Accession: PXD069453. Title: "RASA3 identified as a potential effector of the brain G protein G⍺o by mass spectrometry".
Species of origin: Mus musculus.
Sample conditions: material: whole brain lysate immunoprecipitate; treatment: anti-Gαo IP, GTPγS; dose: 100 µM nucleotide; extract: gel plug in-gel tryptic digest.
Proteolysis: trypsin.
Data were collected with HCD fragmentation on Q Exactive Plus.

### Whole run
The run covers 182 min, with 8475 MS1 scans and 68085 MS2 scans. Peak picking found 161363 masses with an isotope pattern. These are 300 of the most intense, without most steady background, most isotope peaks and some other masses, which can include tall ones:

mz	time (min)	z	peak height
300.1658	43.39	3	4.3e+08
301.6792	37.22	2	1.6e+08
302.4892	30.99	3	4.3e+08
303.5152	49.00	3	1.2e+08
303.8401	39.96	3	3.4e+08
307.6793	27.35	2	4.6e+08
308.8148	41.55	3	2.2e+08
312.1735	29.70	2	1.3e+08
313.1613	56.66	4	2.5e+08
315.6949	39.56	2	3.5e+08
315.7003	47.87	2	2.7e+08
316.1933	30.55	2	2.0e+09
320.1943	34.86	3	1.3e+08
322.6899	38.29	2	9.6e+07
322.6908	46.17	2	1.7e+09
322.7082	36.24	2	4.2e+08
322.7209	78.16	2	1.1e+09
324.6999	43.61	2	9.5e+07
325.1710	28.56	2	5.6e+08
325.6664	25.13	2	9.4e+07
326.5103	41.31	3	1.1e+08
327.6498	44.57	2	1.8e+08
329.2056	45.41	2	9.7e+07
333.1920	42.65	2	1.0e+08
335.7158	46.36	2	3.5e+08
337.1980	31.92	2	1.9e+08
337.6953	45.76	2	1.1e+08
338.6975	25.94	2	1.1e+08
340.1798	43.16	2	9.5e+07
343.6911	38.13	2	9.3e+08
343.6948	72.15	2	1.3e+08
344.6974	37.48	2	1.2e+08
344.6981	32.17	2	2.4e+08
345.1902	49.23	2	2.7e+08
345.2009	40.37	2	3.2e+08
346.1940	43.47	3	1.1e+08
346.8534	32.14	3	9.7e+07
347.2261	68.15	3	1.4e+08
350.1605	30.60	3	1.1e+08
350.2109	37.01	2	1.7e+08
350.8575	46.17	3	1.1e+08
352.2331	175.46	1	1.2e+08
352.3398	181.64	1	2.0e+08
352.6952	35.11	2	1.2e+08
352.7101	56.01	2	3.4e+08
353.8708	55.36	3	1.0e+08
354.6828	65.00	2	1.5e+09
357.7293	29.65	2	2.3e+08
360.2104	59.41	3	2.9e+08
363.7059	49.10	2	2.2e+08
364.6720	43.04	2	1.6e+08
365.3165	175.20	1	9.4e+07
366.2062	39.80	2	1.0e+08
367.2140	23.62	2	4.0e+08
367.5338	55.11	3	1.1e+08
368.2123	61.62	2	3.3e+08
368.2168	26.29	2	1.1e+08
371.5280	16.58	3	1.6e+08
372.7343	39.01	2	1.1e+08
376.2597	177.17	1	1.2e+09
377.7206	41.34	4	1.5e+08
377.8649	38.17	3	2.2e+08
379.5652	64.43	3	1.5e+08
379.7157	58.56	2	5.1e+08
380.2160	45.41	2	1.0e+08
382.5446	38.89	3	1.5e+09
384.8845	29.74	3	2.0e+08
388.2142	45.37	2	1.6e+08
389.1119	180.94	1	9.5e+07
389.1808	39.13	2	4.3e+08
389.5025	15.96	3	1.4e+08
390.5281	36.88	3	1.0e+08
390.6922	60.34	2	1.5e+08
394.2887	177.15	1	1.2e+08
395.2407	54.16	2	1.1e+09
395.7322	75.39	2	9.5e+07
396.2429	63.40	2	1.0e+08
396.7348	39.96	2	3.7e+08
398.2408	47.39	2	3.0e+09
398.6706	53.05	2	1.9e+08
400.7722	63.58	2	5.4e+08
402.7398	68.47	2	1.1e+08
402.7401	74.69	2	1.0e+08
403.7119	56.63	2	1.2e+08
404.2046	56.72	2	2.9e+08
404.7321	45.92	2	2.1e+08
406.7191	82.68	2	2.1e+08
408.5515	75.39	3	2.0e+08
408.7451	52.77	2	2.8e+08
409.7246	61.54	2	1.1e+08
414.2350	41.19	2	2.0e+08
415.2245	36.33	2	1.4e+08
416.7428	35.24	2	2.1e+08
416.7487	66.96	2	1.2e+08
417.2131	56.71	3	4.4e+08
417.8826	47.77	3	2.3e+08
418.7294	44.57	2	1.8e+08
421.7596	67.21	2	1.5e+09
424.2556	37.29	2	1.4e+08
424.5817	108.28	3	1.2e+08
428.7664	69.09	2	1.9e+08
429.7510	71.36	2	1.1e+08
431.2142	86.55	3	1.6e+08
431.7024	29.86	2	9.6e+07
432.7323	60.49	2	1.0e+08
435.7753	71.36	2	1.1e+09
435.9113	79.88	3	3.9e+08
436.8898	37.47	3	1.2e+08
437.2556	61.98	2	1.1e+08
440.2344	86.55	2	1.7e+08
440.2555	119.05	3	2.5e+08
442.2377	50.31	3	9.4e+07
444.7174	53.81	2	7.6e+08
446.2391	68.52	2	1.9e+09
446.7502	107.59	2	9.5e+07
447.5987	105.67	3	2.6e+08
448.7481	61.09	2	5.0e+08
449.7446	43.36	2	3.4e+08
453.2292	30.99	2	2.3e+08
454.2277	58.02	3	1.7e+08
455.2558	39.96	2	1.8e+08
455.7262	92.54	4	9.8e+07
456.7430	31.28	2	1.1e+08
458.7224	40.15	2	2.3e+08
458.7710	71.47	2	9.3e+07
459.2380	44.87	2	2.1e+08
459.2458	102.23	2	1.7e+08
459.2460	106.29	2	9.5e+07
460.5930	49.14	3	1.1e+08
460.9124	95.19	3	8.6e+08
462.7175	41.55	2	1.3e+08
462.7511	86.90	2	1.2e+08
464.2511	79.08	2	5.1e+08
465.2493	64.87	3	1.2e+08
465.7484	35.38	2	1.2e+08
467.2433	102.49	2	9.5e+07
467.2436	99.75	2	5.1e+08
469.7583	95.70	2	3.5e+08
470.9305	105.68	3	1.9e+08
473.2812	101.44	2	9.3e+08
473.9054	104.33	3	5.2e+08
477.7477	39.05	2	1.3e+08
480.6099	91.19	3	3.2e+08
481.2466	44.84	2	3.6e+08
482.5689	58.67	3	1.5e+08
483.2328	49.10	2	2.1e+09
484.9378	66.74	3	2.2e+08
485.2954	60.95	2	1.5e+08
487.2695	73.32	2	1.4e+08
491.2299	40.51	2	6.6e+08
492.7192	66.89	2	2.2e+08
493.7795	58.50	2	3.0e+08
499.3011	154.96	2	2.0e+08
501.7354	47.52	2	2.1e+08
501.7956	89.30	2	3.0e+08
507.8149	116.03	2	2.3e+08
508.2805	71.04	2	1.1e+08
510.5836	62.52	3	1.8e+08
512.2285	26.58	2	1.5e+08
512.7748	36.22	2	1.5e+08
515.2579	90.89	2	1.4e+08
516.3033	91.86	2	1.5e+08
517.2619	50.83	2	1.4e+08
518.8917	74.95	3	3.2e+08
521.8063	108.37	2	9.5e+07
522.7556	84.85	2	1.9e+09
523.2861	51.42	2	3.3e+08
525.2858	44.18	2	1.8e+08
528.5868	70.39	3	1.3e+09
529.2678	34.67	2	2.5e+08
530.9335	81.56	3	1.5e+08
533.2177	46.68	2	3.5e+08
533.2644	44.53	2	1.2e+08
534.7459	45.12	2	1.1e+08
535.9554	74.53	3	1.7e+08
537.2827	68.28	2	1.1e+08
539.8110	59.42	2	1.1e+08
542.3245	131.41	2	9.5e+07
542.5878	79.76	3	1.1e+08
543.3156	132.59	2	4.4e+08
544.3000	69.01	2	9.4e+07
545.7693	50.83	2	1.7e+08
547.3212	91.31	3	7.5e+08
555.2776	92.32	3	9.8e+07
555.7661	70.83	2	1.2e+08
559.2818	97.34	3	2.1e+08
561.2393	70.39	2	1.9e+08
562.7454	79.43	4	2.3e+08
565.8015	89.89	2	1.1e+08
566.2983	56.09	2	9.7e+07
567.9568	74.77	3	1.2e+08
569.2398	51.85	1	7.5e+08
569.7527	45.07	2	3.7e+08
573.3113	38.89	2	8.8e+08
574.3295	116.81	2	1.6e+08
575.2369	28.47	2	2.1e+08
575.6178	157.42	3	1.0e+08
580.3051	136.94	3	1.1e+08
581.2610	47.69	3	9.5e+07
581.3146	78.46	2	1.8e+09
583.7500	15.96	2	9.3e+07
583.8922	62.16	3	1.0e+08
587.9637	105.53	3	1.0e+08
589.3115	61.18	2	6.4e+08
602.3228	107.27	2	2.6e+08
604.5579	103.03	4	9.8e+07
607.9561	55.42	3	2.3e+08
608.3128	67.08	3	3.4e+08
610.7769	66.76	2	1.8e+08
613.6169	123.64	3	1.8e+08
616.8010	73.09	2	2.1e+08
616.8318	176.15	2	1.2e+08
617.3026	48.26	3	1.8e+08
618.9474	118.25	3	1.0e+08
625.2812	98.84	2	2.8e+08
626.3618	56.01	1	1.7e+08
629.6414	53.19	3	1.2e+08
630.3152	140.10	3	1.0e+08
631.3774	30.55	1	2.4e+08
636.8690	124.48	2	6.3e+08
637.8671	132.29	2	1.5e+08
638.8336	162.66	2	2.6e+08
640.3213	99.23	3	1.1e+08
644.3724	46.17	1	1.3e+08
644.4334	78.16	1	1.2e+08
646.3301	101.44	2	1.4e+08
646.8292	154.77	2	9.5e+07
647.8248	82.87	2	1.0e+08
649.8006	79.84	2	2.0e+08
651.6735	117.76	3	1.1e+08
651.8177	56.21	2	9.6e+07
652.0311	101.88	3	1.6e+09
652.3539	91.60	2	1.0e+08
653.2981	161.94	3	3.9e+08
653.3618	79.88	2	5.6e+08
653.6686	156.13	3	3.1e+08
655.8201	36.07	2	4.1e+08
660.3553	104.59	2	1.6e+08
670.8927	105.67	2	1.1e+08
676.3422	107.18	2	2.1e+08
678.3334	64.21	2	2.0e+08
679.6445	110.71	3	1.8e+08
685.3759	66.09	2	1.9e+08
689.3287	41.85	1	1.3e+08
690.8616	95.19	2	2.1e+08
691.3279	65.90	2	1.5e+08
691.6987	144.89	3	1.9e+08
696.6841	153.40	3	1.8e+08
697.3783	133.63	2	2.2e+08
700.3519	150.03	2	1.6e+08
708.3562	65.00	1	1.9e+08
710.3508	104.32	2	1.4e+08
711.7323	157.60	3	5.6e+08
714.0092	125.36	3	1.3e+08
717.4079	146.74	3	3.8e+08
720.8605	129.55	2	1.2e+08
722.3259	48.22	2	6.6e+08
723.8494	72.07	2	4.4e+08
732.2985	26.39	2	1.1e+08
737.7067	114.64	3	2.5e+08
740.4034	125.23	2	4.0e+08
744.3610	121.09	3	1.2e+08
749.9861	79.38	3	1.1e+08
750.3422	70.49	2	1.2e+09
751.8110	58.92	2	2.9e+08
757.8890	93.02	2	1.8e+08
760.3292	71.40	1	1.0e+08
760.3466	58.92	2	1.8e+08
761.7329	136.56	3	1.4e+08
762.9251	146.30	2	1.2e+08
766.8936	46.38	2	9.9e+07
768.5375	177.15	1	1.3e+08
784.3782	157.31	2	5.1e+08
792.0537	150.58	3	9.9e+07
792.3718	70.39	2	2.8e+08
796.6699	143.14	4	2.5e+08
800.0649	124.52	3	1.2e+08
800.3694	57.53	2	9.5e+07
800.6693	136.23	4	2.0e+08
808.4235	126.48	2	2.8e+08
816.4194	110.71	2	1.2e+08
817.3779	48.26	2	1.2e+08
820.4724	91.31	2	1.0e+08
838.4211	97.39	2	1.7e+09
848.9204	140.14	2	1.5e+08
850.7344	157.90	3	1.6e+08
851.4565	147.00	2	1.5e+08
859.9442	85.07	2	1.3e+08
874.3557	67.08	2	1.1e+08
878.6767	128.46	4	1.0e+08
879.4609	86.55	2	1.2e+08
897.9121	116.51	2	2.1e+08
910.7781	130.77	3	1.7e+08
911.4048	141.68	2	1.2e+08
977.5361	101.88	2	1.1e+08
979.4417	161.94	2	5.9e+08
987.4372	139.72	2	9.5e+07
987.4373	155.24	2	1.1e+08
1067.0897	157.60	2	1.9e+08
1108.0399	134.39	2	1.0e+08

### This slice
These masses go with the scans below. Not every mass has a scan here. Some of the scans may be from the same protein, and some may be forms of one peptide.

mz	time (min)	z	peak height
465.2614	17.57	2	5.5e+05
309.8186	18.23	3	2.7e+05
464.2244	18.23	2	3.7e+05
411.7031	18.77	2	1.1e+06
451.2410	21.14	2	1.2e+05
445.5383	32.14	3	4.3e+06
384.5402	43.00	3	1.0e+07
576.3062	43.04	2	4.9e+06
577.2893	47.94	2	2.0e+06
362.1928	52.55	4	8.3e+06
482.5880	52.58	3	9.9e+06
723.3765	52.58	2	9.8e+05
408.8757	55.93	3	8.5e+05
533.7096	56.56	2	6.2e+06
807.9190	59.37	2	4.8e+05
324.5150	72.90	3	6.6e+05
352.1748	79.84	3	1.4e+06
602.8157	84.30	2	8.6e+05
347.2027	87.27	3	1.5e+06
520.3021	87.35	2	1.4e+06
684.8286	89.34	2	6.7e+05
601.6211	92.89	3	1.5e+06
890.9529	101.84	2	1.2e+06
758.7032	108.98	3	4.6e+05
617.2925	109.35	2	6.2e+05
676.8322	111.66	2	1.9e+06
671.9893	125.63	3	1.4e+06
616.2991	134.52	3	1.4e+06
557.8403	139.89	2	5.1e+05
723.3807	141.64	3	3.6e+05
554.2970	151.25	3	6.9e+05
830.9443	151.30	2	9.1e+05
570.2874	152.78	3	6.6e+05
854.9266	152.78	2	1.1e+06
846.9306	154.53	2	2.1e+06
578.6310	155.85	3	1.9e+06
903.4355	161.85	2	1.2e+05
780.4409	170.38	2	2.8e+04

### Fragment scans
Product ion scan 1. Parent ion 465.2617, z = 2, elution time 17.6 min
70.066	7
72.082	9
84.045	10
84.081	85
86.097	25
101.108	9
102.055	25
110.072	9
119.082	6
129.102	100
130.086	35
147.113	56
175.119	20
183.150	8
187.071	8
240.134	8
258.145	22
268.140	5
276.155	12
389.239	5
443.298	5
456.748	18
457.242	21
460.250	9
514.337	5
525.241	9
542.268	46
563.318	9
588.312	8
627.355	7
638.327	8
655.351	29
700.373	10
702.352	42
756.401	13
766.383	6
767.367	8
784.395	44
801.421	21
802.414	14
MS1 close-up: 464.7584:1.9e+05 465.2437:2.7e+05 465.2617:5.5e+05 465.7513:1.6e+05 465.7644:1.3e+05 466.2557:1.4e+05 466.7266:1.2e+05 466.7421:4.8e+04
Interpretation: KVNQAVDR, very high, 99%
Source protein: Synaptic vesicle glycoprotein 2C (Sv2c, Q69ZS6)
Ion assignments: 175.119 [y1 +R], 460.250 [y4 +AVD], 588.312 [y5 +Q], 702.352 [y6 +N], 801.421 [y7 +V], 784.395 [y7-NH3], 101.108 [a1], 456.748 [precursor-NH3^2+], 72.082 [imm. V], 84.045 [imm. Q-NH3], 84.081 [imm. K-NH3]

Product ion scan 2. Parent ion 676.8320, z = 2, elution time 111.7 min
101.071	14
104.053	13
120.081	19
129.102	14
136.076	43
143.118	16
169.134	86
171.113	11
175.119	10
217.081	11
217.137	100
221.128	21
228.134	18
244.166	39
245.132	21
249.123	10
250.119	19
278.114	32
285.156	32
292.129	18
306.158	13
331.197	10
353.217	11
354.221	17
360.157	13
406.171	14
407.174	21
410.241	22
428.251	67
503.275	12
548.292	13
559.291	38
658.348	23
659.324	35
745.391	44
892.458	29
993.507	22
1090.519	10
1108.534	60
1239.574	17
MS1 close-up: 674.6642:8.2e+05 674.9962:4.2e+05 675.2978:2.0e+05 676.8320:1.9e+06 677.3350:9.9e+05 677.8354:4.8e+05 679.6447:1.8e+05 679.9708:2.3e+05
Interpretation: IMN[+0.9840]TFSVMPSPK, very high, 99%
Source protein: Tubulin beta-2A chain (Tubb2a, Q7TMM9) (or a close relative)
Ion assignments: 244.166 [y2 +PK], 331.197 [y3 +S], 428.251 [y4 +P], 559.291 [y5 +M], 745.391 [y7 +SV], 892.458 [y8 +F], 993.507 [y9 +T], 1108.534 [y10 +N[+0.9840]], 1239.574 [y11 +M], 245.132 [b2 +IM], 360.157 [b3 +N[+0.9840]], 129.102 [y1-H2O], 410.241 [y4-H2O], 1090.519 [y10-H2O], 217.137 [a2], 217.081 [N[+0.9840]T internal], 221.128 [TF-CO internal], 249.123 [TF internal], 104.053 [imm. M], 120.081 [imm. F]

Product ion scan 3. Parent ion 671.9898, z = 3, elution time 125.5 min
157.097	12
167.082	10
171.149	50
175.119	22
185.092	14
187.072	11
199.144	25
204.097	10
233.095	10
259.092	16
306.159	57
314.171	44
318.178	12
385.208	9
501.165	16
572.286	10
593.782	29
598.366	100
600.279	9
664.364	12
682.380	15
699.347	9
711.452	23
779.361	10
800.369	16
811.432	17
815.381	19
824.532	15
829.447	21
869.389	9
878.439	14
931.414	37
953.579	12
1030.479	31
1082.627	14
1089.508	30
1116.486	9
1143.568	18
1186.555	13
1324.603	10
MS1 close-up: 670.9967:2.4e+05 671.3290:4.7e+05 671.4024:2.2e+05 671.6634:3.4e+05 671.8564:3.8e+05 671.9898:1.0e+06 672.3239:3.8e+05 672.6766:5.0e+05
Interpretation: VVDAPGGGSMLVMEHLDMR, very high, 99%
Source protein: Ketosamine-3-kinase (Fn3krp, Q8K274)
Ion assignments: 175.119 [y1 +R], 306.159 [y2 +M], 800.369 [y6], 931.414 [y7 +M], 1030.479 [y8 +V], 1143.568 [y9 +L], 572.286 [y9^2+], 815.381 [y15^2+], 199.144 [b2 +VV], 314.171 [b3 +D], 385.208 [b4 +A], 171.149 [a2], 187.072 [DA internal]

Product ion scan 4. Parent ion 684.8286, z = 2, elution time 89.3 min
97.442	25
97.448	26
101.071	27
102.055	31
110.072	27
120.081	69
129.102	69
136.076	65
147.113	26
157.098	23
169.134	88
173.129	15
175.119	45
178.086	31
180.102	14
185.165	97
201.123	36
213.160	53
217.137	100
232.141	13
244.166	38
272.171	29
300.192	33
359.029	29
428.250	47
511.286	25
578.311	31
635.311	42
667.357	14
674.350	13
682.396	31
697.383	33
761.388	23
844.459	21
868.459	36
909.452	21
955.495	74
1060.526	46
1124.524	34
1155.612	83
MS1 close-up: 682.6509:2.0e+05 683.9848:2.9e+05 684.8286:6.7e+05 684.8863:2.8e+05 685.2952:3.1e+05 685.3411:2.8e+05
Relative to scan 2, this peptide measures about 15.99 Da heavier. Recurring here: that scan's y2 and y4. Shifted by that mass: scan 2's y7 to 761.388, y10 to 1124.524.
Interpretation: IMN[+0.9840]TFSVM[+15.9949]PSPK, moderate, 75%
Source protein: Tubulin beta-2A chain (Tubb2a, Q7TMM9) (or a close relative), if the peptide is right
Ion assignments: 147.113 [y1 +K], 244.166 [y2 +P], 428.250 [y4 +PS], 674.350 [y6 +VM[+15.9949]], 761.388 [y7 +S], 1124.524 [y10 +N[+0.9840]TF], 129.102 [y1-H2O], 511.286 [y5-CH4SO], 697.383 [y7-CH4SO], 844.459 [y8-CH4SO], 1060.526 [y10-CH4SO], 217.137 [a2], 120.081 [imm. F]

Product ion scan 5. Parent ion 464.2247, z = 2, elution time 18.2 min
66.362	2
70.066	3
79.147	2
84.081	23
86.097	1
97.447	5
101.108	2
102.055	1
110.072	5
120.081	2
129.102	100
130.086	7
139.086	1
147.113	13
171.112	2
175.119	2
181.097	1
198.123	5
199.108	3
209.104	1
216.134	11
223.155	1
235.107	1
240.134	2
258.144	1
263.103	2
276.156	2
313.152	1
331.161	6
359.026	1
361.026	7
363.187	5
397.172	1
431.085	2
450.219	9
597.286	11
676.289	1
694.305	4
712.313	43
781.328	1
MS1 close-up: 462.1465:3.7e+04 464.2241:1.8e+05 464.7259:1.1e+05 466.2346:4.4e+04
Interpretation: SKDFSSEK, very high, 99%
Source protein: Monocarboxylate transporter 1 (Slc16a1, P53986)
Ion assignments: 147.113 [y1 +K], 276.156 [y2 +E], 363.187 [y3 +S], 450.219 [y4 +S], 597.286 [y5 +F], 712.313 [y6 +D], 216.134 [b2 +SK], 331.161 [b3 +D], 781.328 [b7], 129.102 [y1-H2O], 130.086 [y1-NH3], 258.144 [y2-H2O], 694.305 [y6-H2O], 198.123 [b2-H2O], 199.108 [b2-NH3], 313.152 [b3-H2O], 235.107 [FS internal], 263.103 [DF internal], 84.081 [imm. K-NH3], 101.108 [imm. K], 102.055 [imm. E], 120.081 [imm. F]

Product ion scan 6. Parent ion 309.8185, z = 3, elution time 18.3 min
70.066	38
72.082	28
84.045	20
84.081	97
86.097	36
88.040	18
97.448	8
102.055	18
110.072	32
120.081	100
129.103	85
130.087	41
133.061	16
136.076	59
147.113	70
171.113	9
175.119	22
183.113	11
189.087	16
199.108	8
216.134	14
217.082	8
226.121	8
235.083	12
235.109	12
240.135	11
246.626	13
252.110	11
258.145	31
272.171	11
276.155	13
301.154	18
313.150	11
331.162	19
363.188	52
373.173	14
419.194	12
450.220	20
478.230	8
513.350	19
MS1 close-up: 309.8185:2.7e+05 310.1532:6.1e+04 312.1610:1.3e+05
Same neutral mass as scan 5, in a different charge state and at about the same time. Shared peaks include that scan's b2, b3, y1, y2, y3 and y4.
Interpretation: SKDFSSEK, very high, 99%
Source protein: Monocarboxylate transporter 1 (Slc16a1, P53986)
Ion assignments: 147.113 [y1 +K], 276.155 [y2 +E], 363.188 [y3 +S], 450.220 [y4 +S], 216.134 [b2 +SK], 331.162 [b3 +D], 478.230 [b4 +F], 129.103 [y1-H2O], 130.087 [y1-NH3], 258.145 [y2-H2O], 199.108 [b2-NH3], 313.150 [b3-H2O], 84.045 [imm. E-H2O], 84.081 [imm. K-NH3], 88.040 [imm. D], 102.055 [imm. E], 120.081 [imm. F]

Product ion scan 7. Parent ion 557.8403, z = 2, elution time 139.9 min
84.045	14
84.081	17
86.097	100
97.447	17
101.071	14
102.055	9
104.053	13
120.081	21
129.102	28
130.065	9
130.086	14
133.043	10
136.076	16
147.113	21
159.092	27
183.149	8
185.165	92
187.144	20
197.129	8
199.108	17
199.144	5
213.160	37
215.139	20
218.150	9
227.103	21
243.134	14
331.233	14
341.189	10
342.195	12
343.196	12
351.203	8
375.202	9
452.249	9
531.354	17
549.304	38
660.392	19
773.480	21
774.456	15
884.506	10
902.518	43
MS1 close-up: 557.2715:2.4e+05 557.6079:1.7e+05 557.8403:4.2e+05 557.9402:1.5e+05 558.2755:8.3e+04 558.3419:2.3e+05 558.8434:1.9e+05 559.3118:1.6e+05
Interpretation: VLELESLLAK, very high, 99%
Source protein: Hamartin (Tsc1, Q9EP53)
Ion assignments: 147.113 [y1 +K], 218.150 [y2 +A], 331.233 [y3 +L], 531.354 [y5 +SL], 660.392 [y6 +E], 773.480 [y7 +L], 902.518 [y8 +E], 213.160 [b2 +VL], 129.102 [y1-H2O], 130.086 [y1-NH3], 884.506 [y8-H2O], 185.165 [a2], 215.139 [LE-CO internal], 243.134 [LE internal], 84.045 [imm. E-H2O], 84.081 [imm. K-NH3], 86.097 [imm. L/I], 102.055 [imm. E]

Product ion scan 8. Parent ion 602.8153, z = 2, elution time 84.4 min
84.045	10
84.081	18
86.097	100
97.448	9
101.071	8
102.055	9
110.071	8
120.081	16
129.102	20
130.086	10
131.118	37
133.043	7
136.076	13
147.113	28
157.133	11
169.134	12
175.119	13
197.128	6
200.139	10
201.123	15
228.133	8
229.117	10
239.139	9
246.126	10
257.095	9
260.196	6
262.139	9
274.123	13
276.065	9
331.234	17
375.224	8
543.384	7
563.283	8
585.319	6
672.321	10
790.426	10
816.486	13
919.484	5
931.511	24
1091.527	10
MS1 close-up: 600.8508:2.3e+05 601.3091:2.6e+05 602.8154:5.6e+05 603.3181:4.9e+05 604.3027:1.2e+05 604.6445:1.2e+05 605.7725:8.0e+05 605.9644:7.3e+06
Interpretation: LC[+57.0215]DSGELVAIK, very high, 99%
Source protein: Glycogen synthase kinase-3 beta (Gsk3b, Q9WV60)
Ion assignments: 147.113 [y1 +K], 260.196 [y2 +I], 331.234 [y3 +A], 543.384 [y5 +LV], 816.486 [y8 +SGE], 931.511 [y9 +D], 1091.527 [y10 +C[+57.0215]], 274.123 [b2 +LC[+57.0215]], 129.102 [y1-H2O], 130.086 [y1-NH3], 246.126 [a2], 276.065 [C[+57.0215]D internal], 84.045 [imm. E-H2O], 84.081 [imm. K-NH3], 86.097 [imm. L/I], 102.055 [imm. E], 133.043 [imm. C(cam)]

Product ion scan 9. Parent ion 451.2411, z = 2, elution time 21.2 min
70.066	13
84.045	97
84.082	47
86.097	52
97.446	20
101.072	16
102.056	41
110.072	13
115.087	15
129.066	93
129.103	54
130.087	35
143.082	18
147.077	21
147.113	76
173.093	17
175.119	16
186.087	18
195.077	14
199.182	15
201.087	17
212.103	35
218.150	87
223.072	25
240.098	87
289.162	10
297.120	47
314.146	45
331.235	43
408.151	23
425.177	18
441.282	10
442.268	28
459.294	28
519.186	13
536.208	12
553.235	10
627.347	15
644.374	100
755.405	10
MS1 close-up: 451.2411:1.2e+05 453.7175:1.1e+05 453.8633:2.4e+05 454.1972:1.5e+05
Interpretation: EQGQQLAK, very high, 99%
Source protein: Ras-related protein Rab-15 (Rab15, Q8K386)
Ion assignments: 147.113 [y1 +K], 218.150 [y2 +A], 331.235 [y3 +L], 459.294 [y4 +Q], 644.374 [y6 +GQ], 129.103 [y1-H2O], 130.087 [y1-NH3], 441.282 [y4-H2O], 442.268 [y4-NH3], 627.347 [y6-NH3], 755.405 [y7-NH3], 240.098 [b2-H2O], 297.120 [b3-H2O], 425.177 [b4-H2O], 553.235 [b5-H2O], 102.056 [a1], 186.087 [QG internal], 314.146 [QGQ internal], 84.045 [imm. E-H2O], 84.082 [imm. K-NH3], 86.097 [imm. L/I], 101.072 [imm. Q]

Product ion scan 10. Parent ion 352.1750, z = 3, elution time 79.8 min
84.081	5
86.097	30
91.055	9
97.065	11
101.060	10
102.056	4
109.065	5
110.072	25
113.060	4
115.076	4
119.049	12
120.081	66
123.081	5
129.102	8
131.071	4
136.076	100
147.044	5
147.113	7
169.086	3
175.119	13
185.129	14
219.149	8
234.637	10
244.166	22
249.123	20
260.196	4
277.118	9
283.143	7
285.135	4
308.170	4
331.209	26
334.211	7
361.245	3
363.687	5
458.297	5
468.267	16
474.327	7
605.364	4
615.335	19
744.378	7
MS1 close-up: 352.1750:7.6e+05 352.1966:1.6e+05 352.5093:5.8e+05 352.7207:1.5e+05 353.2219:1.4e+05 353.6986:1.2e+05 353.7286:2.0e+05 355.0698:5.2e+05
Interpretation: YFEFHGVR, very high, 99%
Source protein: Sulfotransferase 4A1 (Sult4a1, P63046)
Ion assignments: 175.119 [y1 +R], 331.209 [y3 +GV], 468.267 [y4 +H], 234.637 [y4^2+], 615.335 [y5 +F], 308.170 [y5^2+], 744.378 [y6 +E], 363.687 [y6-H2O^2+], 283.143 [a2], 249.123 [FE-CO internal], 277.118 [FE internal], 285.135 [FH internal], 102.056 [imm. E], 110.072 [imm. H], 120.081 [imm. F], 136.076 [imm. Y]

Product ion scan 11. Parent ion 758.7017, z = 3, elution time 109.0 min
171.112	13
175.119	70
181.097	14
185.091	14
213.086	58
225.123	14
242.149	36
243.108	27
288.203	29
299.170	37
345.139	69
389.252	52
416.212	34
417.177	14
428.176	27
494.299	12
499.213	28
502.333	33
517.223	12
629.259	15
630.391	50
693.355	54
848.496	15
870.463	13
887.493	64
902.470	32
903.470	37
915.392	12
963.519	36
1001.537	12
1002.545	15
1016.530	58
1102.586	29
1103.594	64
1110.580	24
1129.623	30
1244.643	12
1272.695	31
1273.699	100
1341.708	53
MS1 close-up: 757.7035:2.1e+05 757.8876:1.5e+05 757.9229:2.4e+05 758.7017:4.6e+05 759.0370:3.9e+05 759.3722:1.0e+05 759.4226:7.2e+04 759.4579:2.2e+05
Interpretation: ETTGGAPTMSPDLEQEQLTIR, very high, 99%
Source protein: Reticulon-3 (Rtn3, Q9ES97)
Ion assignments: 175.119 [y1 +R], 288.203 [y2 +I], 389.252 [y3 +T], 502.333 [y4 +L], 630.391 [y5 +Q], 887.493 [y7 +QE], 1016.530 [y8 +E], 1129.623 [y9 +L], 1244.643 [y10 +D], 1341.708 [y11 +P], 517.223 [b6], 870.463 [y7-NH3], 213.086 [b2-H2O], 428.176 [b5-H2O], 499.213 [b6-H2O], 915.392 [b10-H2O], 185.091 [SP internal], 242.149 [QL internal], 417.177 [PTMS internal], 629.259 [PTMSPD internal]

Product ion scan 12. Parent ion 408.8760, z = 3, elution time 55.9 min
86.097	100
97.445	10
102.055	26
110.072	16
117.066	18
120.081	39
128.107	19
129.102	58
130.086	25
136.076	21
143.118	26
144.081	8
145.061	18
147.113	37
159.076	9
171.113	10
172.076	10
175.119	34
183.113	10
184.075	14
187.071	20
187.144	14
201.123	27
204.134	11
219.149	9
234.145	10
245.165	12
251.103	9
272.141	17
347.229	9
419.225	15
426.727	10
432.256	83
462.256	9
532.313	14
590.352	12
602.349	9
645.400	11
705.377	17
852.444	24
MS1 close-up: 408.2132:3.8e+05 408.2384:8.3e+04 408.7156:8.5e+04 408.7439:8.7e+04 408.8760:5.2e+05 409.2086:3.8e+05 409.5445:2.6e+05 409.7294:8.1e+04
Interpretation: SGEVFDKDLSK, very high, 99%
Source protein: Disheveled-associated activator of morphogenesis 1 (Daam1, Q8BPM0) (or a close relative)
Ion assignments: 147.113 [y1 +K], 234.145 [y2 +S], 347.229 [y3 +L], 462.256 [y4 +D], 590.352 [y5 +K], 705.377 [y6 +D], 852.444 [y7 +F], 426.727 [y7^2+], 145.061 [b2 +SG], 129.102 [y1-H2O], 130.086 [y1-NH3], 117.066 [a2], 86.097 [imm. L/I], 102.055 [imm. E], 120.081 [imm. F]

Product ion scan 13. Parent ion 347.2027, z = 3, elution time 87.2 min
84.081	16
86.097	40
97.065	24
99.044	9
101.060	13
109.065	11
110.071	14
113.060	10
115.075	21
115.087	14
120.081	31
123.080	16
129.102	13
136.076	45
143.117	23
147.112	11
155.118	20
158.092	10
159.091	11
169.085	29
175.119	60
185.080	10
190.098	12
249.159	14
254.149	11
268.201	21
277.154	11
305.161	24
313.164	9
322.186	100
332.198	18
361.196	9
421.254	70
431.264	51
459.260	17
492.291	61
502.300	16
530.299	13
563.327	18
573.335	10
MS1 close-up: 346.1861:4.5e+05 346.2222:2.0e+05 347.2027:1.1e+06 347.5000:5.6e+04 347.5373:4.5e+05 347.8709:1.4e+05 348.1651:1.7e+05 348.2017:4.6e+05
Interpretation: YLTVAAVFR, very high, 99%
Source protein: Tubulin beta-4B chain (Tubb4b, P68372) (or a close relative)
Ion assignments: 175.119 [y1 +R], 322.186 [y2 +F], 421.254 [y3 +V], 492.291 [y4 +A], 563.327 [y5 +A], 277.154 [b2 +YL], 158.092 [y1-NH3], 305.161 [y2-NH3], 459.260 [b4-H2O], 530.299 [b5-H2O], 249.159 [a2], 86.097 [imm. L/I], 120.081 [imm. F], 136.076 [imm. Y]

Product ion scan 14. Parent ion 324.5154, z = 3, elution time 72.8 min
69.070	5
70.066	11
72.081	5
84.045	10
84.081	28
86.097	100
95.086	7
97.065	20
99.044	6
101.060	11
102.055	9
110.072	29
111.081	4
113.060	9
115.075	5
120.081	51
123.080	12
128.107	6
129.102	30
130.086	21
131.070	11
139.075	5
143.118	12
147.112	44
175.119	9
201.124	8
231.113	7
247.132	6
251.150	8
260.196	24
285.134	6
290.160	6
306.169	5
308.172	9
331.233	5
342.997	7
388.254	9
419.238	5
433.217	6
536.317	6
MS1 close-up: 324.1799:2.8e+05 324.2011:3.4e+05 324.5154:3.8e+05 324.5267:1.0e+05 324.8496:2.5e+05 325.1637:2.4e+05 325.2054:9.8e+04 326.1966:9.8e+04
Interpretation: GLHFEGALK, very high, 99%
Source protein: Dipeptidyl peptidase 9 (Dpp9, Q8BVG4)
Ion assignments: 147.112 [y1 +K], 260.196 [y2 +L], 331.233 [y3 +A], 388.254 [y4 +G], 308.172 [b3 +GLH], 129.102 [y1-H2O], 130.086 [y1-NH3], 290.160 [b3-H2O], 143.118 [a2], 251.150 [LH internal], 285.134 [HF internal], 84.045 [imm. E-H2O], 84.081 [imm. K-NH3], 86.097 [imm. L/I], 102.055 [imm. E], 110.072 [imm. H], 120.081 [imm. F]

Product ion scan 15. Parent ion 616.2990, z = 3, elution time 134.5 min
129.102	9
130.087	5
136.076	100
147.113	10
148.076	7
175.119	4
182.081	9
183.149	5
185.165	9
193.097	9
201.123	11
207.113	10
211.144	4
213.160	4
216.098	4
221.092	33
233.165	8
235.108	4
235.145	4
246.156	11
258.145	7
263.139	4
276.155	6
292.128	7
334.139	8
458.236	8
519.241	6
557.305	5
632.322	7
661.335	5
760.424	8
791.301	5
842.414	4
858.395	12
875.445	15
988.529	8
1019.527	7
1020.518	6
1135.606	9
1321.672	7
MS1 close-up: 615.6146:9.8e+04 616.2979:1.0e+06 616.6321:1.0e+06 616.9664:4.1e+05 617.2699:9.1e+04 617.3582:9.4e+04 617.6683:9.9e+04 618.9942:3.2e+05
Interpretation: YGASFGEFIDKLNEEK, very high, 99%
Source protein: ATP synthase peripheral stalk subunit b, mitochondrial (Atp5pb, Q9CQQ7)
Ion assignments: 147.113 [y1 +K], 276.155 [y2 +E], 519.241 [y4 +NE], 632.322 [y5 +L], 760.424 [y6 +K], 875.445 [y7 +D], 988.529 [y8 +I], 1135.606 [y9 +F], 1321.672 [y11 +GE], 661.335 [y11^2+], 842.414 [y15^2+], 221.092 [b2 +YG], 292.128 [b3 +A], 129.102 [y1-H2O], 130.087 [y1-NH3], 258.145 [y2-H2O], 193.097 [a2], 207.113 [SF-CO internal], 216.098 [GAS internal], 235.108 [SF internal], 334.139 [FGE internal], 136.076 [imm. Y]

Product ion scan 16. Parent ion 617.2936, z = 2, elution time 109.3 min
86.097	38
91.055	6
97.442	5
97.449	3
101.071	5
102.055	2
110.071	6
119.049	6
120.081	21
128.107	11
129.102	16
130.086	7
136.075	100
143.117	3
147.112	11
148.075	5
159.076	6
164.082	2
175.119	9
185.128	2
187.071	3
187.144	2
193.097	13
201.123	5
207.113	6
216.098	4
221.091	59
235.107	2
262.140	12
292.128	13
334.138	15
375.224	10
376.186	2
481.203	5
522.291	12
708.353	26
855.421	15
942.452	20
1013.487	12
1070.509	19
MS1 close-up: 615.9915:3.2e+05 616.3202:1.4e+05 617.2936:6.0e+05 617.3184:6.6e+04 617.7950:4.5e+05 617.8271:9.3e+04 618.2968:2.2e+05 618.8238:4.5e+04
Against scan 15, the neutral mass is about 613.30 Da lighter. Recurring here: that scan's b2, b3 and y1. Moved by the same mass: that scan's y7 to 262.140 (y2 here), y8 to 375.224 (y3 here), y9 to 522.291 (y4 here), y11 to 708.353 (y6 here).
Interpretation: YGASFGEFIDK, very high, 99%
Source protein: ATP synthase peripheral stalk subunit b, mitochondrial (Atp5pb, Q9CQQ7)
Ion assignments: 147.112 [y1 +K], 262.140 [y2 +D], 375.224 [y3 +I], 522.291 [y4 +F], 708.353 [y6 +GE], 855.421 [y7 +F], 942.452 [y8 +S], 1013.487 [y9 +A], 1070.509 [y10 +G], 221.091 [b2 +YG], 292.128 [b3 +A], 129.102 [y1-H2O], 130.086 [y1-NH3], 193.097 [a2], 159.076 [AS internal], 187.071 [GE internal], 207.113 [SF-CO internal], 216.098 [GAS internal], 235.107 [SF internal], 334.138 [FGE internal], 376.186 [FID internal], 481.203 [FGEF internal], 86.097 [imm. L/I], 102.055 [imm. E], 120.081 [imm. F], 136.075 [imm. Y]

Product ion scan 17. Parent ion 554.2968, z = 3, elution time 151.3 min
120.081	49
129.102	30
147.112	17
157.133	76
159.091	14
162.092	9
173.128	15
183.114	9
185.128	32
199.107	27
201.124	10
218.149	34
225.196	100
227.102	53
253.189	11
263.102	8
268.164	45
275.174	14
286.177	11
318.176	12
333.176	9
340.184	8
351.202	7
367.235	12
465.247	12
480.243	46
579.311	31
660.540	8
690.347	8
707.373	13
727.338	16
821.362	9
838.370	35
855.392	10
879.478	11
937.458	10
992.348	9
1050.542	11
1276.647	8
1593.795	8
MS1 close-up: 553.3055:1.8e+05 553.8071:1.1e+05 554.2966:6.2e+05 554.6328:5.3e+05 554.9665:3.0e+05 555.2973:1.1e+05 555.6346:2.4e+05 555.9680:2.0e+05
Interpretation: ALTVPELTQ[+0.9840]QVFDAK, high, 95%
Source protein: Tubulin beta-5 chain (Tubb5, P99024)
Ion assignments: 147.112 [y1 +K], 218.149 [y2 +A], 333.176 [y3 +D], 480.243 [y4 +F], 579.311 [y5 +V], 707.373 [y6 +Q], 937.458 [y8 +TQ[+0.9840]], 1050.542 [y9 +L], 1276.647 [y11 +PE], 185.128 [b2 +AL], 286.177 [b3 +T], 129.102 [y1-H2O], 201.124 [y2-NH3], 690.347 [y6-NH3], 268.164 [b3-H2O], 367.235 [b4-H2O], 157.133 [a2], 199.107 [PE-CO internal], 227.102 [PE internal], 263.102 [FD internal], 340.184 [PEL internal], 120.081 [imm. F]

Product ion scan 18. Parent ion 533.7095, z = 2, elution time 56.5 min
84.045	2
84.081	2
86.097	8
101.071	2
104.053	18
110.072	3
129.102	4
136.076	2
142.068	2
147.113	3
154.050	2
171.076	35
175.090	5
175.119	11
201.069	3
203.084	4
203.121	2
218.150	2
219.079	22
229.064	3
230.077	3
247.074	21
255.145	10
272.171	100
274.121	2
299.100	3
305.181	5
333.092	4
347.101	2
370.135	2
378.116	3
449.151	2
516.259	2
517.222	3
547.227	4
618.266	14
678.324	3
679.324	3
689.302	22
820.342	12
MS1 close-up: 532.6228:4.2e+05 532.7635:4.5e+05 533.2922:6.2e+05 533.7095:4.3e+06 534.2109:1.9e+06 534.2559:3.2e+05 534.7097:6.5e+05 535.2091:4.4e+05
Interpretation: N[+0.9840]MMAAC[+57.0215]DPR, very high, 99%
Source protein: Tubulin beta-2A chain (Tubb2a, Q7TMM9) (or a close relative)
Ion assignments: 175.119 [y1 +R], 272.171 [y2 +P], 547.227 [y4 +C[+57.0215]D], 274.121 [y4^2+], 618.266 [y5 +A], 689.302 [y6 +A], 820.342 [y7 +M], 247.074 [b2 +N[+0.9840]M], 378.116 [b3 +M], 449.151 [b4 +A], 255.145 [y2-NH3], 229.064 [b2-H2O], 219.079 [a2], 175.090 [MA-CO internal], 203.084 [MA internal], 347.101 [AC[+57.0215]D internal], 104.053 [imm. M]

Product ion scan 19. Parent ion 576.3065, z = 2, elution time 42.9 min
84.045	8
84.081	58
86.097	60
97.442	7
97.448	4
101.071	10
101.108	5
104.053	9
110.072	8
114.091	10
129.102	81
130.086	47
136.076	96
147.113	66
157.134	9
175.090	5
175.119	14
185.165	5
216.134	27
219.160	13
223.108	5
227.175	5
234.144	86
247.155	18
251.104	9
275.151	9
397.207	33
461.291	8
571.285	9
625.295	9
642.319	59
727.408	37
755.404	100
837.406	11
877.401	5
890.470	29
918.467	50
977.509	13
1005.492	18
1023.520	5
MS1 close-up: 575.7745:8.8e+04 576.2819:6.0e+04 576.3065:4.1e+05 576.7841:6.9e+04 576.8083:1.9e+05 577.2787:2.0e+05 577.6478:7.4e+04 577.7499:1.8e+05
Interpretation: ADREVAIYSK, very high, 99%
Source protein: Guanine nucleotide-binding protein subunit beta-5 (Gnb5, P62881)
Ion assignments: 147.113 [y1 +K], 234.144 [y2 +S], 397.207 [y3 +Y], 571.285 [b5], 642.319 [b6 +A], 755.404 [b7 +I], 918.467 [b8 +Y], 1005.492 [b9 +S], 129.102 [y1-H2O], 130.086 [y1-NH3], 216.134 [y2-H2O], 625.295 [b6-NH3], 727.408 [a7], 890.470 [a8], 977.509 [a9], 223.108 [YS-CO internal], 251.104 [YS internal], 84.045 [imm. E-H2O], 84.081 [imm. K-NH3], 86.097 [imm. L/I], 101.108 [imm. K], 136.076 [imm. Y]

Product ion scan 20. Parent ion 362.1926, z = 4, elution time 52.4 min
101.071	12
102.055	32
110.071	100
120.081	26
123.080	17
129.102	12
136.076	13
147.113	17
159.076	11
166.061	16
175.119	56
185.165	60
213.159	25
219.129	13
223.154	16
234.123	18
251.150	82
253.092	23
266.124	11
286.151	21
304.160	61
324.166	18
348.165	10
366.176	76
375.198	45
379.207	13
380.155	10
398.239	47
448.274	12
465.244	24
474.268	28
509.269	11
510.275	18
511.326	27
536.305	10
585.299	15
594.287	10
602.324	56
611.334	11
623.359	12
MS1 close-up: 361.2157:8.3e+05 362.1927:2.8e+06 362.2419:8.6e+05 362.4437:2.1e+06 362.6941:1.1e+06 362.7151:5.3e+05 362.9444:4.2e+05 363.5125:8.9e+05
Interpretation: LHDVELHQVAER, very high, 99%
Source protein: Guanine nucleotide-binding protein subunit beta-5 (Gnb5, P62881)
Ion assignments: 175.119 [y1 +R], 304.160 [y2 +E], 375.198 [y3 +A], 474.268 [y4 +V], 602.324 [y5 +Q], 251.150 [b2 +LH], 366.176 [b3 +D], 465.244 [b4 +V], 594.287 [b5 +E], 286.151 [y2-H2O], 585.299 [y5-NH3], 348.165 [b3-H2O], 223.154 [a2], 253.092 [HD internal], 266.124 [HQ internal], 379.207 [LHQ internal], 101.071 [imm. Q], 102.055 [imm. E], 110.071 [imm. H]

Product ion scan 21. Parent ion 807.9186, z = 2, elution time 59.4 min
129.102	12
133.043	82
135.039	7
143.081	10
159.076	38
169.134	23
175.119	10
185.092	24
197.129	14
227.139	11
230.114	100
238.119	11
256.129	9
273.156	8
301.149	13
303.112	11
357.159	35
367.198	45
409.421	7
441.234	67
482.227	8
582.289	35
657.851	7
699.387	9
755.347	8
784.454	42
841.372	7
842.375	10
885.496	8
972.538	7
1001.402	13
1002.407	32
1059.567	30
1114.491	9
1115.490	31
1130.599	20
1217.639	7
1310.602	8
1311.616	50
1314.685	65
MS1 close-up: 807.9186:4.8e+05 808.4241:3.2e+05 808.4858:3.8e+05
Interpretation: SAAAPSASSTPTAIASPK, very high, 99%
Source protein: Gamma-aminobutyric acid receptor subunit alpha-3 (Gabra3, P26049)
Ion assignments: 784.454 [y8], 885.496 [y9 +T], 972.538 [y10 +S], 1059.567 [y11 +S], 1130.599 [y12 +A], 1217.639 [y13 +S], 1314.685 [y14 +P], 657.851 [y14^2+], 159.076 [b2 +SA], 230.114 [b3 +A], 301.149 [b4 +A], 129.102 [y1-H2O], 227.139 [y2-NH3], 273.156 [a4], 238.119 [APS-H2O internal], 256.129 [APS internal]

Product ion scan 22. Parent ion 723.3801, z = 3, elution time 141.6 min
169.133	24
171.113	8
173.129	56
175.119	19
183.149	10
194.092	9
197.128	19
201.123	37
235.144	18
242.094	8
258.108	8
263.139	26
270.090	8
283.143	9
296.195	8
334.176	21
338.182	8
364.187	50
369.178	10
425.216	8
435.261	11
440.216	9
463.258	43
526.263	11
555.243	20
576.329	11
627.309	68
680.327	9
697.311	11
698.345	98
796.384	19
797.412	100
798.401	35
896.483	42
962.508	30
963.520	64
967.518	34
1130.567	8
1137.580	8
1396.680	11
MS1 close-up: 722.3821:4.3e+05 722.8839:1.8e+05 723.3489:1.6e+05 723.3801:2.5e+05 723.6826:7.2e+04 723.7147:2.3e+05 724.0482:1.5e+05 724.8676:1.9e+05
Interpretation: TVYVLPVGDADAAVVATTSYR, very high, 99%
Source protein: MAP6 domain-containing protein 1 (Map6d1, Q14BB9)
Ion assignments: 175.119 [y1 +R], 338.182 [y2 +Y], 425.216 [y3 +S], 526.263 [y4 +T], 627.309 [y5 +T], 698.345 [y6 +A], 797.412 [y7 +V], 896.483 [y8 +V], 967.518 [y9 +A], 1396.680 [y14], 201.123 [b2 +TV], 364.187 [b3 +Y], 463.258 [b4 +V], 1130.567 [b11], 173.129 [a2], 435.261 [a4], 169.133 [PV-CO internal], 171.113 [AV internal], 197.128 [PV internal], 235.144 [VY-CO internal], 258.108 [ADA internal], 263.139 [VY internal], 369.178 [PVGD internal], 440.216 [PVGDA internal], 555.243 [PVGDAD internal]

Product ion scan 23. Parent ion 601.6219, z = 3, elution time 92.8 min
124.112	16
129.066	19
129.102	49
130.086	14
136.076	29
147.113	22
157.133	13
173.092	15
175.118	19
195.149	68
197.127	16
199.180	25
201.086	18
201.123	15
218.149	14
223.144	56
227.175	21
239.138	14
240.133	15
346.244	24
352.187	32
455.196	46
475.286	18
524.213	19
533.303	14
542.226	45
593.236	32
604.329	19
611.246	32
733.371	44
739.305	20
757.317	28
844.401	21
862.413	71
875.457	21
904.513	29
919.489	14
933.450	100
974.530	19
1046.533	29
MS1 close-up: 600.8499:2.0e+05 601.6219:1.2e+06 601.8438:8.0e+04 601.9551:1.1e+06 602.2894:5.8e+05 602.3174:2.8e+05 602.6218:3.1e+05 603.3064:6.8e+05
Interpretation: no reliable match

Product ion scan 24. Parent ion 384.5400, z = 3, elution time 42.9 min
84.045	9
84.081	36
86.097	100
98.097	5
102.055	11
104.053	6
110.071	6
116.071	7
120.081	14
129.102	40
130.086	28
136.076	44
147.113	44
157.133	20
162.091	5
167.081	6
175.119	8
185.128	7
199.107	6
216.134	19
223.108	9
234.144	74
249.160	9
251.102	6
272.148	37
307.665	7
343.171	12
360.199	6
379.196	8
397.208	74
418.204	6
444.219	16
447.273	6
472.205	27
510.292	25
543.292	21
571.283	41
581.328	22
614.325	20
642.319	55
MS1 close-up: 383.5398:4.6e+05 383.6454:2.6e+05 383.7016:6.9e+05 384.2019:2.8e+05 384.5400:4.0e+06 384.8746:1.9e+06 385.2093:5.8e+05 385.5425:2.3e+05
The same neutral mass as scan 19, at another charge and at about the same time. Shared peaks include scan 19's b5, b6, y1, y2 and y3.
Interpretation: ADREVAIYSK, very high, 99%
Source protein: Guanine nucleotide-binding protein subunit beta-5 (Gnb5, P62881)
Ion assignments: 147.113 [y1 +K], 234.144 [y2 +S], 397.208 [y3 +Y], 199.107 [y3^2+], 510.292 [y4 +I], 581.328 [y5 +A], 343.171 [b3 +ADR], 571.283 [b5 +EV], 642.319 [b6 +A], 129.102 [y1-H2O], 130.086 [y1-NH3], 216.134 [y2-H2O], 379.196 [y3-H2O], 543.292 [a5], 614.325 [a6], 157.133 [AI-CO internal], 185.128 [AI internal], 223.108 [YS-CO internal], 251.102 [YS internal], 84.045 [imm. E-H2O], 84.081 [imm. K-NH3], 86.097 [imm. L/I], 102.055 [imm. E], 136.076 [imm. Y]

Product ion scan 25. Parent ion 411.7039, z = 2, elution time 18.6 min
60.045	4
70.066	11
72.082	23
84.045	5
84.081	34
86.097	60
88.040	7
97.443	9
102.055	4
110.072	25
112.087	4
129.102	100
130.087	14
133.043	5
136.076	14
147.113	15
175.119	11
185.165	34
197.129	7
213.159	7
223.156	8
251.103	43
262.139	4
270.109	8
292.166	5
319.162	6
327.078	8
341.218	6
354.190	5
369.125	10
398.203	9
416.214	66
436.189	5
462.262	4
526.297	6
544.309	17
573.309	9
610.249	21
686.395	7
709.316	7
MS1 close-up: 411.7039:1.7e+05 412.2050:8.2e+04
Interpretation: DYKPGDK, high, 90%; else IVSSC[+57.0215]EK, very low, 5%
Another sequence also explains some of the peaks.
Ion assignments (best match): 147.113 [y1 +K], 262.139 [y2 +D], 319.162 [y3 +G], 416.214 [y4 +P], 544.309 [y5 +K], 354.190 [y6^2+ +Y], 129.102 [y1-H2O], 130.087 [y1-NH3], 398.203 [y4-H2O], 526.297 [y5-H2O], 88.040 [a1], 251.103 [a2], 270.109 [PGD internal], 70.066 [imm. P], 84.081 [imm. K-NH3], 136.076 [imm. Y]

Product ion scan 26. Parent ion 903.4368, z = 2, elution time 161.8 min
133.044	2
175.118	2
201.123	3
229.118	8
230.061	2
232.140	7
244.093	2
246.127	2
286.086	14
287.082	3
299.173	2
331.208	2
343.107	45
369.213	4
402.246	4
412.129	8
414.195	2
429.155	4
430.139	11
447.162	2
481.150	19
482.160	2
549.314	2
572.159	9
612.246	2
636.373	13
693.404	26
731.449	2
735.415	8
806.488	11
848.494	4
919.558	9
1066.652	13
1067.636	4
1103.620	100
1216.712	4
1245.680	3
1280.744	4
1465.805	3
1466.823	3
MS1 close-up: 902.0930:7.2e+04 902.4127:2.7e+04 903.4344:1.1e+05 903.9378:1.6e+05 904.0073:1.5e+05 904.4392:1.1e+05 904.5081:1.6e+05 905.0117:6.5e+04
Interpretation: C[+39.9949]AAGSC[+57.0215]IPSAIVSFAVGR, moderate, 70%
Source protein: Membrane protein MLC1 (Mlc1, Q8VHK5), if the peptide is right
Ion assignments: 175.118 [y1 +R], 232.140 [y2 +G], 331.208 [y3 +V], 402.246 [y4 +A], 549.314 [y5 +F], 735.415 [y7 +VS], 848.494 [y8 +I], 1103.620 [y11 +PSA], 1216.712 [y12 +I], 286.086 [b3 +C[+39.9949]AA], 343.107 [b4 +G], 430.139 [b5 +S], 412.129 [b5-H2O], 572.159 [b6-H2O], 369.213 [IPSA internal], 133.044 [imm. C(cam)]

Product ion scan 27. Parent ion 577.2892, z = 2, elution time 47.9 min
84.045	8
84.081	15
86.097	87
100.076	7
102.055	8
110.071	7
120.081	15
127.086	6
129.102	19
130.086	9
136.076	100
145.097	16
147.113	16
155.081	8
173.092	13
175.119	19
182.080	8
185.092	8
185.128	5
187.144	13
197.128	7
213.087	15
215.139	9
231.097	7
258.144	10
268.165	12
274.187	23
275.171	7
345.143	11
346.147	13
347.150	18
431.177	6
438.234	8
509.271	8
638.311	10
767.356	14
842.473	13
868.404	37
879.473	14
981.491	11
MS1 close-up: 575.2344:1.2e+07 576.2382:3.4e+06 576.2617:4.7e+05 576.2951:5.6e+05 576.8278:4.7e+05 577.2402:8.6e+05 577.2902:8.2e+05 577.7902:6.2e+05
Interpretation: ATITEEAYQK, very high, 99%
Source protein: 3',5'-cyclic-AMP phosphodiesterase 4D (Pde4d, Q01063)
Ion assignments: 147.113 [y1 +K], 275.171 [y2 +Q], 438.234 [y3 +Y], 509.271 [y4 +A], 638.311 [y5 +E], 767.356 [y6 +E], 868.404 [y7 +T], 981.491 [y8 +I], 173.092 [b2 +AT], 129.102 [y1-H2O], 130.086 [y1-NH3], 258.144 [y2-NH3], 155.081 [b2-H2O], 268.165 [b3-H2O], 145.097 [a2], 187.144 [TI-CO internal], 197.128 [TI-H2O internal], 213.087 [TE-H2O internal], 215.139 [TI internal], 231.097 [TE internal], 431.177 [TEEA internal], 84.045 [imm. E-H2O], 84.081 [imm. K-NH3], 86.097 [imm. L/I], 102.055 [imm. E], 136.076 [imm. Y]

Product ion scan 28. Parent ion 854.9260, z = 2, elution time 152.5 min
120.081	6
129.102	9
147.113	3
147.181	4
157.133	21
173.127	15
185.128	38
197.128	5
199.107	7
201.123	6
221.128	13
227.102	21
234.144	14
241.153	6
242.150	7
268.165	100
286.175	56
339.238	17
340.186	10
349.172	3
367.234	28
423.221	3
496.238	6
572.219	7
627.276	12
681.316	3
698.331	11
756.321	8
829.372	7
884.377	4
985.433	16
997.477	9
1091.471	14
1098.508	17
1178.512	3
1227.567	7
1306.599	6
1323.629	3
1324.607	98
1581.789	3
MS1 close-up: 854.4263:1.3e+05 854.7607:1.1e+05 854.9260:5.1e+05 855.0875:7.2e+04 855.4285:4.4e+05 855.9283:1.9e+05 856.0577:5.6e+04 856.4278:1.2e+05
Interpretation: ALTVPELTQQ[+0.9840]MFDSK, very high, 98%
Source protein: Tubulin beta-2A chain (Tubb2a, Q7TMM9) (or a close relative)
Ion assignments: 147.113 [y1 +K], 234.144 [y2 +S], 349.172 [y3 +D], 496.238 [y4 +F], 627.276 [y5 +M], 756.321 [y6 +Q[+0.9840]], 884.377 [y7 +Q], 985.433 [y8 +T], 1098.508 [y9 +L], 1227.567 [y10 +E], 1324.607 [y11 +P], 185.128 [b2 +AL], 286.175 [b3 +T], 129.102 [y1-H2O], 1306.599 [y11-H2O], 268.165 [b3-H2O], 367.234 [b4-H2O], 157.133 [a2], 173.127 [TV-CO internal], 197.128 [VP internal], 199.107 [PE-CO internal], 201.123 [TV internal], 227.102 [PE internal], 340.186 [PEL internal], 698.331 [PELTQQ[+0.9840] internal], 120.081 [imm. F]

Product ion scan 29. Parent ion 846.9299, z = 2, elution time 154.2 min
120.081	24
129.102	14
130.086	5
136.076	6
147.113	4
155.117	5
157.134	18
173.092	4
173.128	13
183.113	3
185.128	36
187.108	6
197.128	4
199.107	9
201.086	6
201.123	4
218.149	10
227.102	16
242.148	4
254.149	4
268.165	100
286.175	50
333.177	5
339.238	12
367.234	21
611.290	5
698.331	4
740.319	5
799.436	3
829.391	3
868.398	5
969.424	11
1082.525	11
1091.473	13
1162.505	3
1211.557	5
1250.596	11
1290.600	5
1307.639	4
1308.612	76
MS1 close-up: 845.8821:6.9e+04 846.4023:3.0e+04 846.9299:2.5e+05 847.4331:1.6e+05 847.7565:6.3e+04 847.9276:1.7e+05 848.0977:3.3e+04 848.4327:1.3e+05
Interpretation: ALTVPELTQQ[+0.9840]MFDAK, high, 90%; else ALTVPELTQ[+0.9840]QMFDAK, very low, 10%
The doubt is over which residue is modified.
Source protein: Tubulin beta-4B chain (Tubb4b, P68372) (or a close relative)
Ion assignments (best match): 147.113 [y1 +K], 218.149 [y2 +A], 333.177 [y3 +D], 611.290 [y5 +MF], 740.319 [y6 +Q[+0.9840]], 868.398 [y7 +Q], 969.424 [y8 +T], 1082.525 [y9 +L], 1211.557 [y10 +E], 1308.612 [y11 +P], 185.128 [b2 +AL], 286.175 [b3 +T], 129.102 [y1-H2O], 130.086 [y1-NH3], 201.123 [y2-NH3], 1290.600 [y11-H2O], 268.165 [b3-H2O], 367.234 [b4-H2O], 157.134 [a2], 197.128 [VP internal], 199.107 [PE-CO internal], 227.102 [PE internal], 698.331 [PELTQQ[+0.9840] internal], 120.081 [imm. F]

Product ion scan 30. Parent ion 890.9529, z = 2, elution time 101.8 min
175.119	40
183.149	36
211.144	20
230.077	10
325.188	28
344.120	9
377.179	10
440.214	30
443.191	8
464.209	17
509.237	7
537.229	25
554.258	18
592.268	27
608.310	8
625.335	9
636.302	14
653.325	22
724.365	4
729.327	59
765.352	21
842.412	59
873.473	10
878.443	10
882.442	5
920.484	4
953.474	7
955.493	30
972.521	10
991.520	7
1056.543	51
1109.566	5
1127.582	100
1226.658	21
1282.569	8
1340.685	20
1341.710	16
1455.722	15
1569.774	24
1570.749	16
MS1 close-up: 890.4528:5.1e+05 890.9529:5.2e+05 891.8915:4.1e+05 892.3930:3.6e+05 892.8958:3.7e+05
Interpretation: unknown

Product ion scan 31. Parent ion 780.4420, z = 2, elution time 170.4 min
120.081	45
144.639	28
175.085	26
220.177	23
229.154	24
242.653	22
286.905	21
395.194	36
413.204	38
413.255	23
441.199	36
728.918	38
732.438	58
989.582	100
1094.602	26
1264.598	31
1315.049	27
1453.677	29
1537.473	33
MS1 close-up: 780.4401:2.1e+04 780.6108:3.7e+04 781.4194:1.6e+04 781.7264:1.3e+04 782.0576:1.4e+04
Interpretation: no peptide assigned

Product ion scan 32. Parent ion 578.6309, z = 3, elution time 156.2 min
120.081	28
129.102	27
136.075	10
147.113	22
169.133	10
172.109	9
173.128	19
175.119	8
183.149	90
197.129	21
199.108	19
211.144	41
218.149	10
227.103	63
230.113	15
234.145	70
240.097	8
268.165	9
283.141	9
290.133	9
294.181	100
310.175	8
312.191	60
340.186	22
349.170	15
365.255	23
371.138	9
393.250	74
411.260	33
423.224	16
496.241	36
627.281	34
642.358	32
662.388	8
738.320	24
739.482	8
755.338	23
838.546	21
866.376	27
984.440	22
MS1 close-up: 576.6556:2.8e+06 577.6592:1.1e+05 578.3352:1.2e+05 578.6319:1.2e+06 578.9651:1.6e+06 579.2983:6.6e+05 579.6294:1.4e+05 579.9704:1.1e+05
Compared with scan 28, the neutral mass is about 25.03 Da heavier. The peaks in common include that scan's y1, y2, y3, y4 and y5.
Interpretation: [+26.0157]-ALTVPELTQQMFDSK, high, 90%
Source protein: Tubulin beta-2A chain (Tubb2a, Q7TMM9) (or a close relative)
Ion assignments: 147.113 [y1 +K], 234.145 [y2 +S], 349.170 [y3 +D], 496.241 [y4 +F], 627.281 [y5 +M], 755.338 [y6 +Q], 984.440 [y8 +TQ], 211.144 [b2 +[+26.0157]-AL], 312.191 [b3 +T], 411.260 [b4 +V], 129.102 [y1-H2O], 866.376 [y7-NH3], 294.181 [b3-H2O], 393.250 [b4-H2O], 183.149 [a2], 169.133 [VP-CO internal], 197.129 [VP internal], 199.108 [PE-CO internal], 227.103 [PE internal], 230.113 [TQ internal], 340.186 [PEL internal], 120.081 [imm. F]

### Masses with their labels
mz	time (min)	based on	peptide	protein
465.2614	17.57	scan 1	KVNQAVDR	Sv2c
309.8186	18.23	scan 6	SKDFSSEK	Slc16a1
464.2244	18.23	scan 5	SKDFSSEK	Slc16a1
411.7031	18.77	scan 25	DYKPGDK	-
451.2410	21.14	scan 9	EQGQQLAK	Rab15
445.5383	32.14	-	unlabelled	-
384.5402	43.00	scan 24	ADREVAIYSK	Gnb5
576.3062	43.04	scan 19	ADREVAIYSK	Gnb5
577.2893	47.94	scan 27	ATITEEAYQK	Pde4d
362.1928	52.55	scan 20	LHDVELHQVAER	Gnb5
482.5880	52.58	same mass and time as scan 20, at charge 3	LHDVELHQVAER	Gnb5
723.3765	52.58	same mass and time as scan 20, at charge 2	LHDVELHQVAER	Gnb5
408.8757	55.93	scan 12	SGEVFDKDLSK	Daam1 (or a close relative)
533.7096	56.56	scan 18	N[+0.9840]MMAAC[+57.0215]DPR	Tubb2a (or a close relative)
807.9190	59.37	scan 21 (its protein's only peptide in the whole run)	SAAAPSASSTPTAIASPK	Gabra3 (rests on one peptide)
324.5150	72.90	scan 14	GLHFEGALK	Dpp9
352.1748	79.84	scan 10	YFEFHGVR	Sult4a1
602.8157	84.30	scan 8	LC[+57.0215]DSGELVAIK	Gsk3b
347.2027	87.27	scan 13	YLTVAAVFR	Tubb4b (or a close relative)
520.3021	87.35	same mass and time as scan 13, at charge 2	YLTVAAVFR	Tubb4b (or a close relative)
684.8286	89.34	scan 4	IMN[+0.9840]TFSVM[+15.9949]PSPK (uncertain)	Tubb2a (or a close relative), if the peptide is right
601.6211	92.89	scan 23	unlabelled	-
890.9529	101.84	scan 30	unlabelled	-
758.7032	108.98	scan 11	ETTGGAPTMSPDLEQEQLTIR	Rtn3
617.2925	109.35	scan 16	YGASFGEFIDK	Atp5pb
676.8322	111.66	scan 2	IMN[+0.9840]TFSVMPSPK	Tubb2a (or a close relative)
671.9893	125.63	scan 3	VVDAPGGGSMLVMEHLDMR	Fn3krp
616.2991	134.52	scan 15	YGASFGEFIDKLNEEK	Atp5pb
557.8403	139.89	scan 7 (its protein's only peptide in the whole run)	VLELESLLAK	Tsc1 (rests on one peptide)
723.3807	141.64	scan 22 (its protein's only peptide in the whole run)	TVYVLPVGDADAAVVATTSYR	Map6d1 (rests on one peptide)
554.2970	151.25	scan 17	ALTVPELTQ[+0.9840]QVFDAK	Tubb5
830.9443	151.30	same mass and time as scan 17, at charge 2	ALTVPELTQ[+0.9840]QVFDAK	Tubb5
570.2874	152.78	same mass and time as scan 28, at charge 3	ALTVPELTQQ[+0.9840]MFDSK	Tubb2a (or a close relative)
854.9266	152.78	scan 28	ALTVPELTQQ[+0.9840]MFDSK	Tubb2a (or a close relative)
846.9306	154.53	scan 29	ALTVPELTQQ[+0.9840]MFDAK (site uncertain)	Tubb4b (or a close relative)
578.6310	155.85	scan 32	[+26.0157]-ALTVPELTQQMFDSK	Tubb2a (or a close relative)
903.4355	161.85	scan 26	C[+39.9949]AAGSC[+57.0215]IPSAIVSFAVGR (uncertain)	Mlc1, if the peptide is right
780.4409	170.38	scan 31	unlabelled	-

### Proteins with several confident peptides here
- Scans 2, 18, 28 and 32: 3 peptides of Tubulin beta-2A chain (Tubb2a, Q7TMM9). These scans cover residues 163-174 and 283-306 of its 445 residues. Each could also come from a close relative. Scan 4 may belong here too.
- Scans 13 and 29: 2 peptides of Tubulin beta-4B chain (Tubb4b, P68372). These scans cover residues 283-297 and 310-318 of its 445 residues. Each could also come from a close relative.
- Scans 15 and 16: 2 peptides of ATP synthase peripheral stalk subunit b, mitochondrial (Atp5pb, Q9CQQ7). These scans cover residues 116-131 of its 256 residues.
- Scans 19, 20 and 24: 2 peptides of Guanine nucleotide-binding protein subunit beta-5 (Gnb5, P62881). These scans cover residues 75-86 and 312-321 of its 395 residues.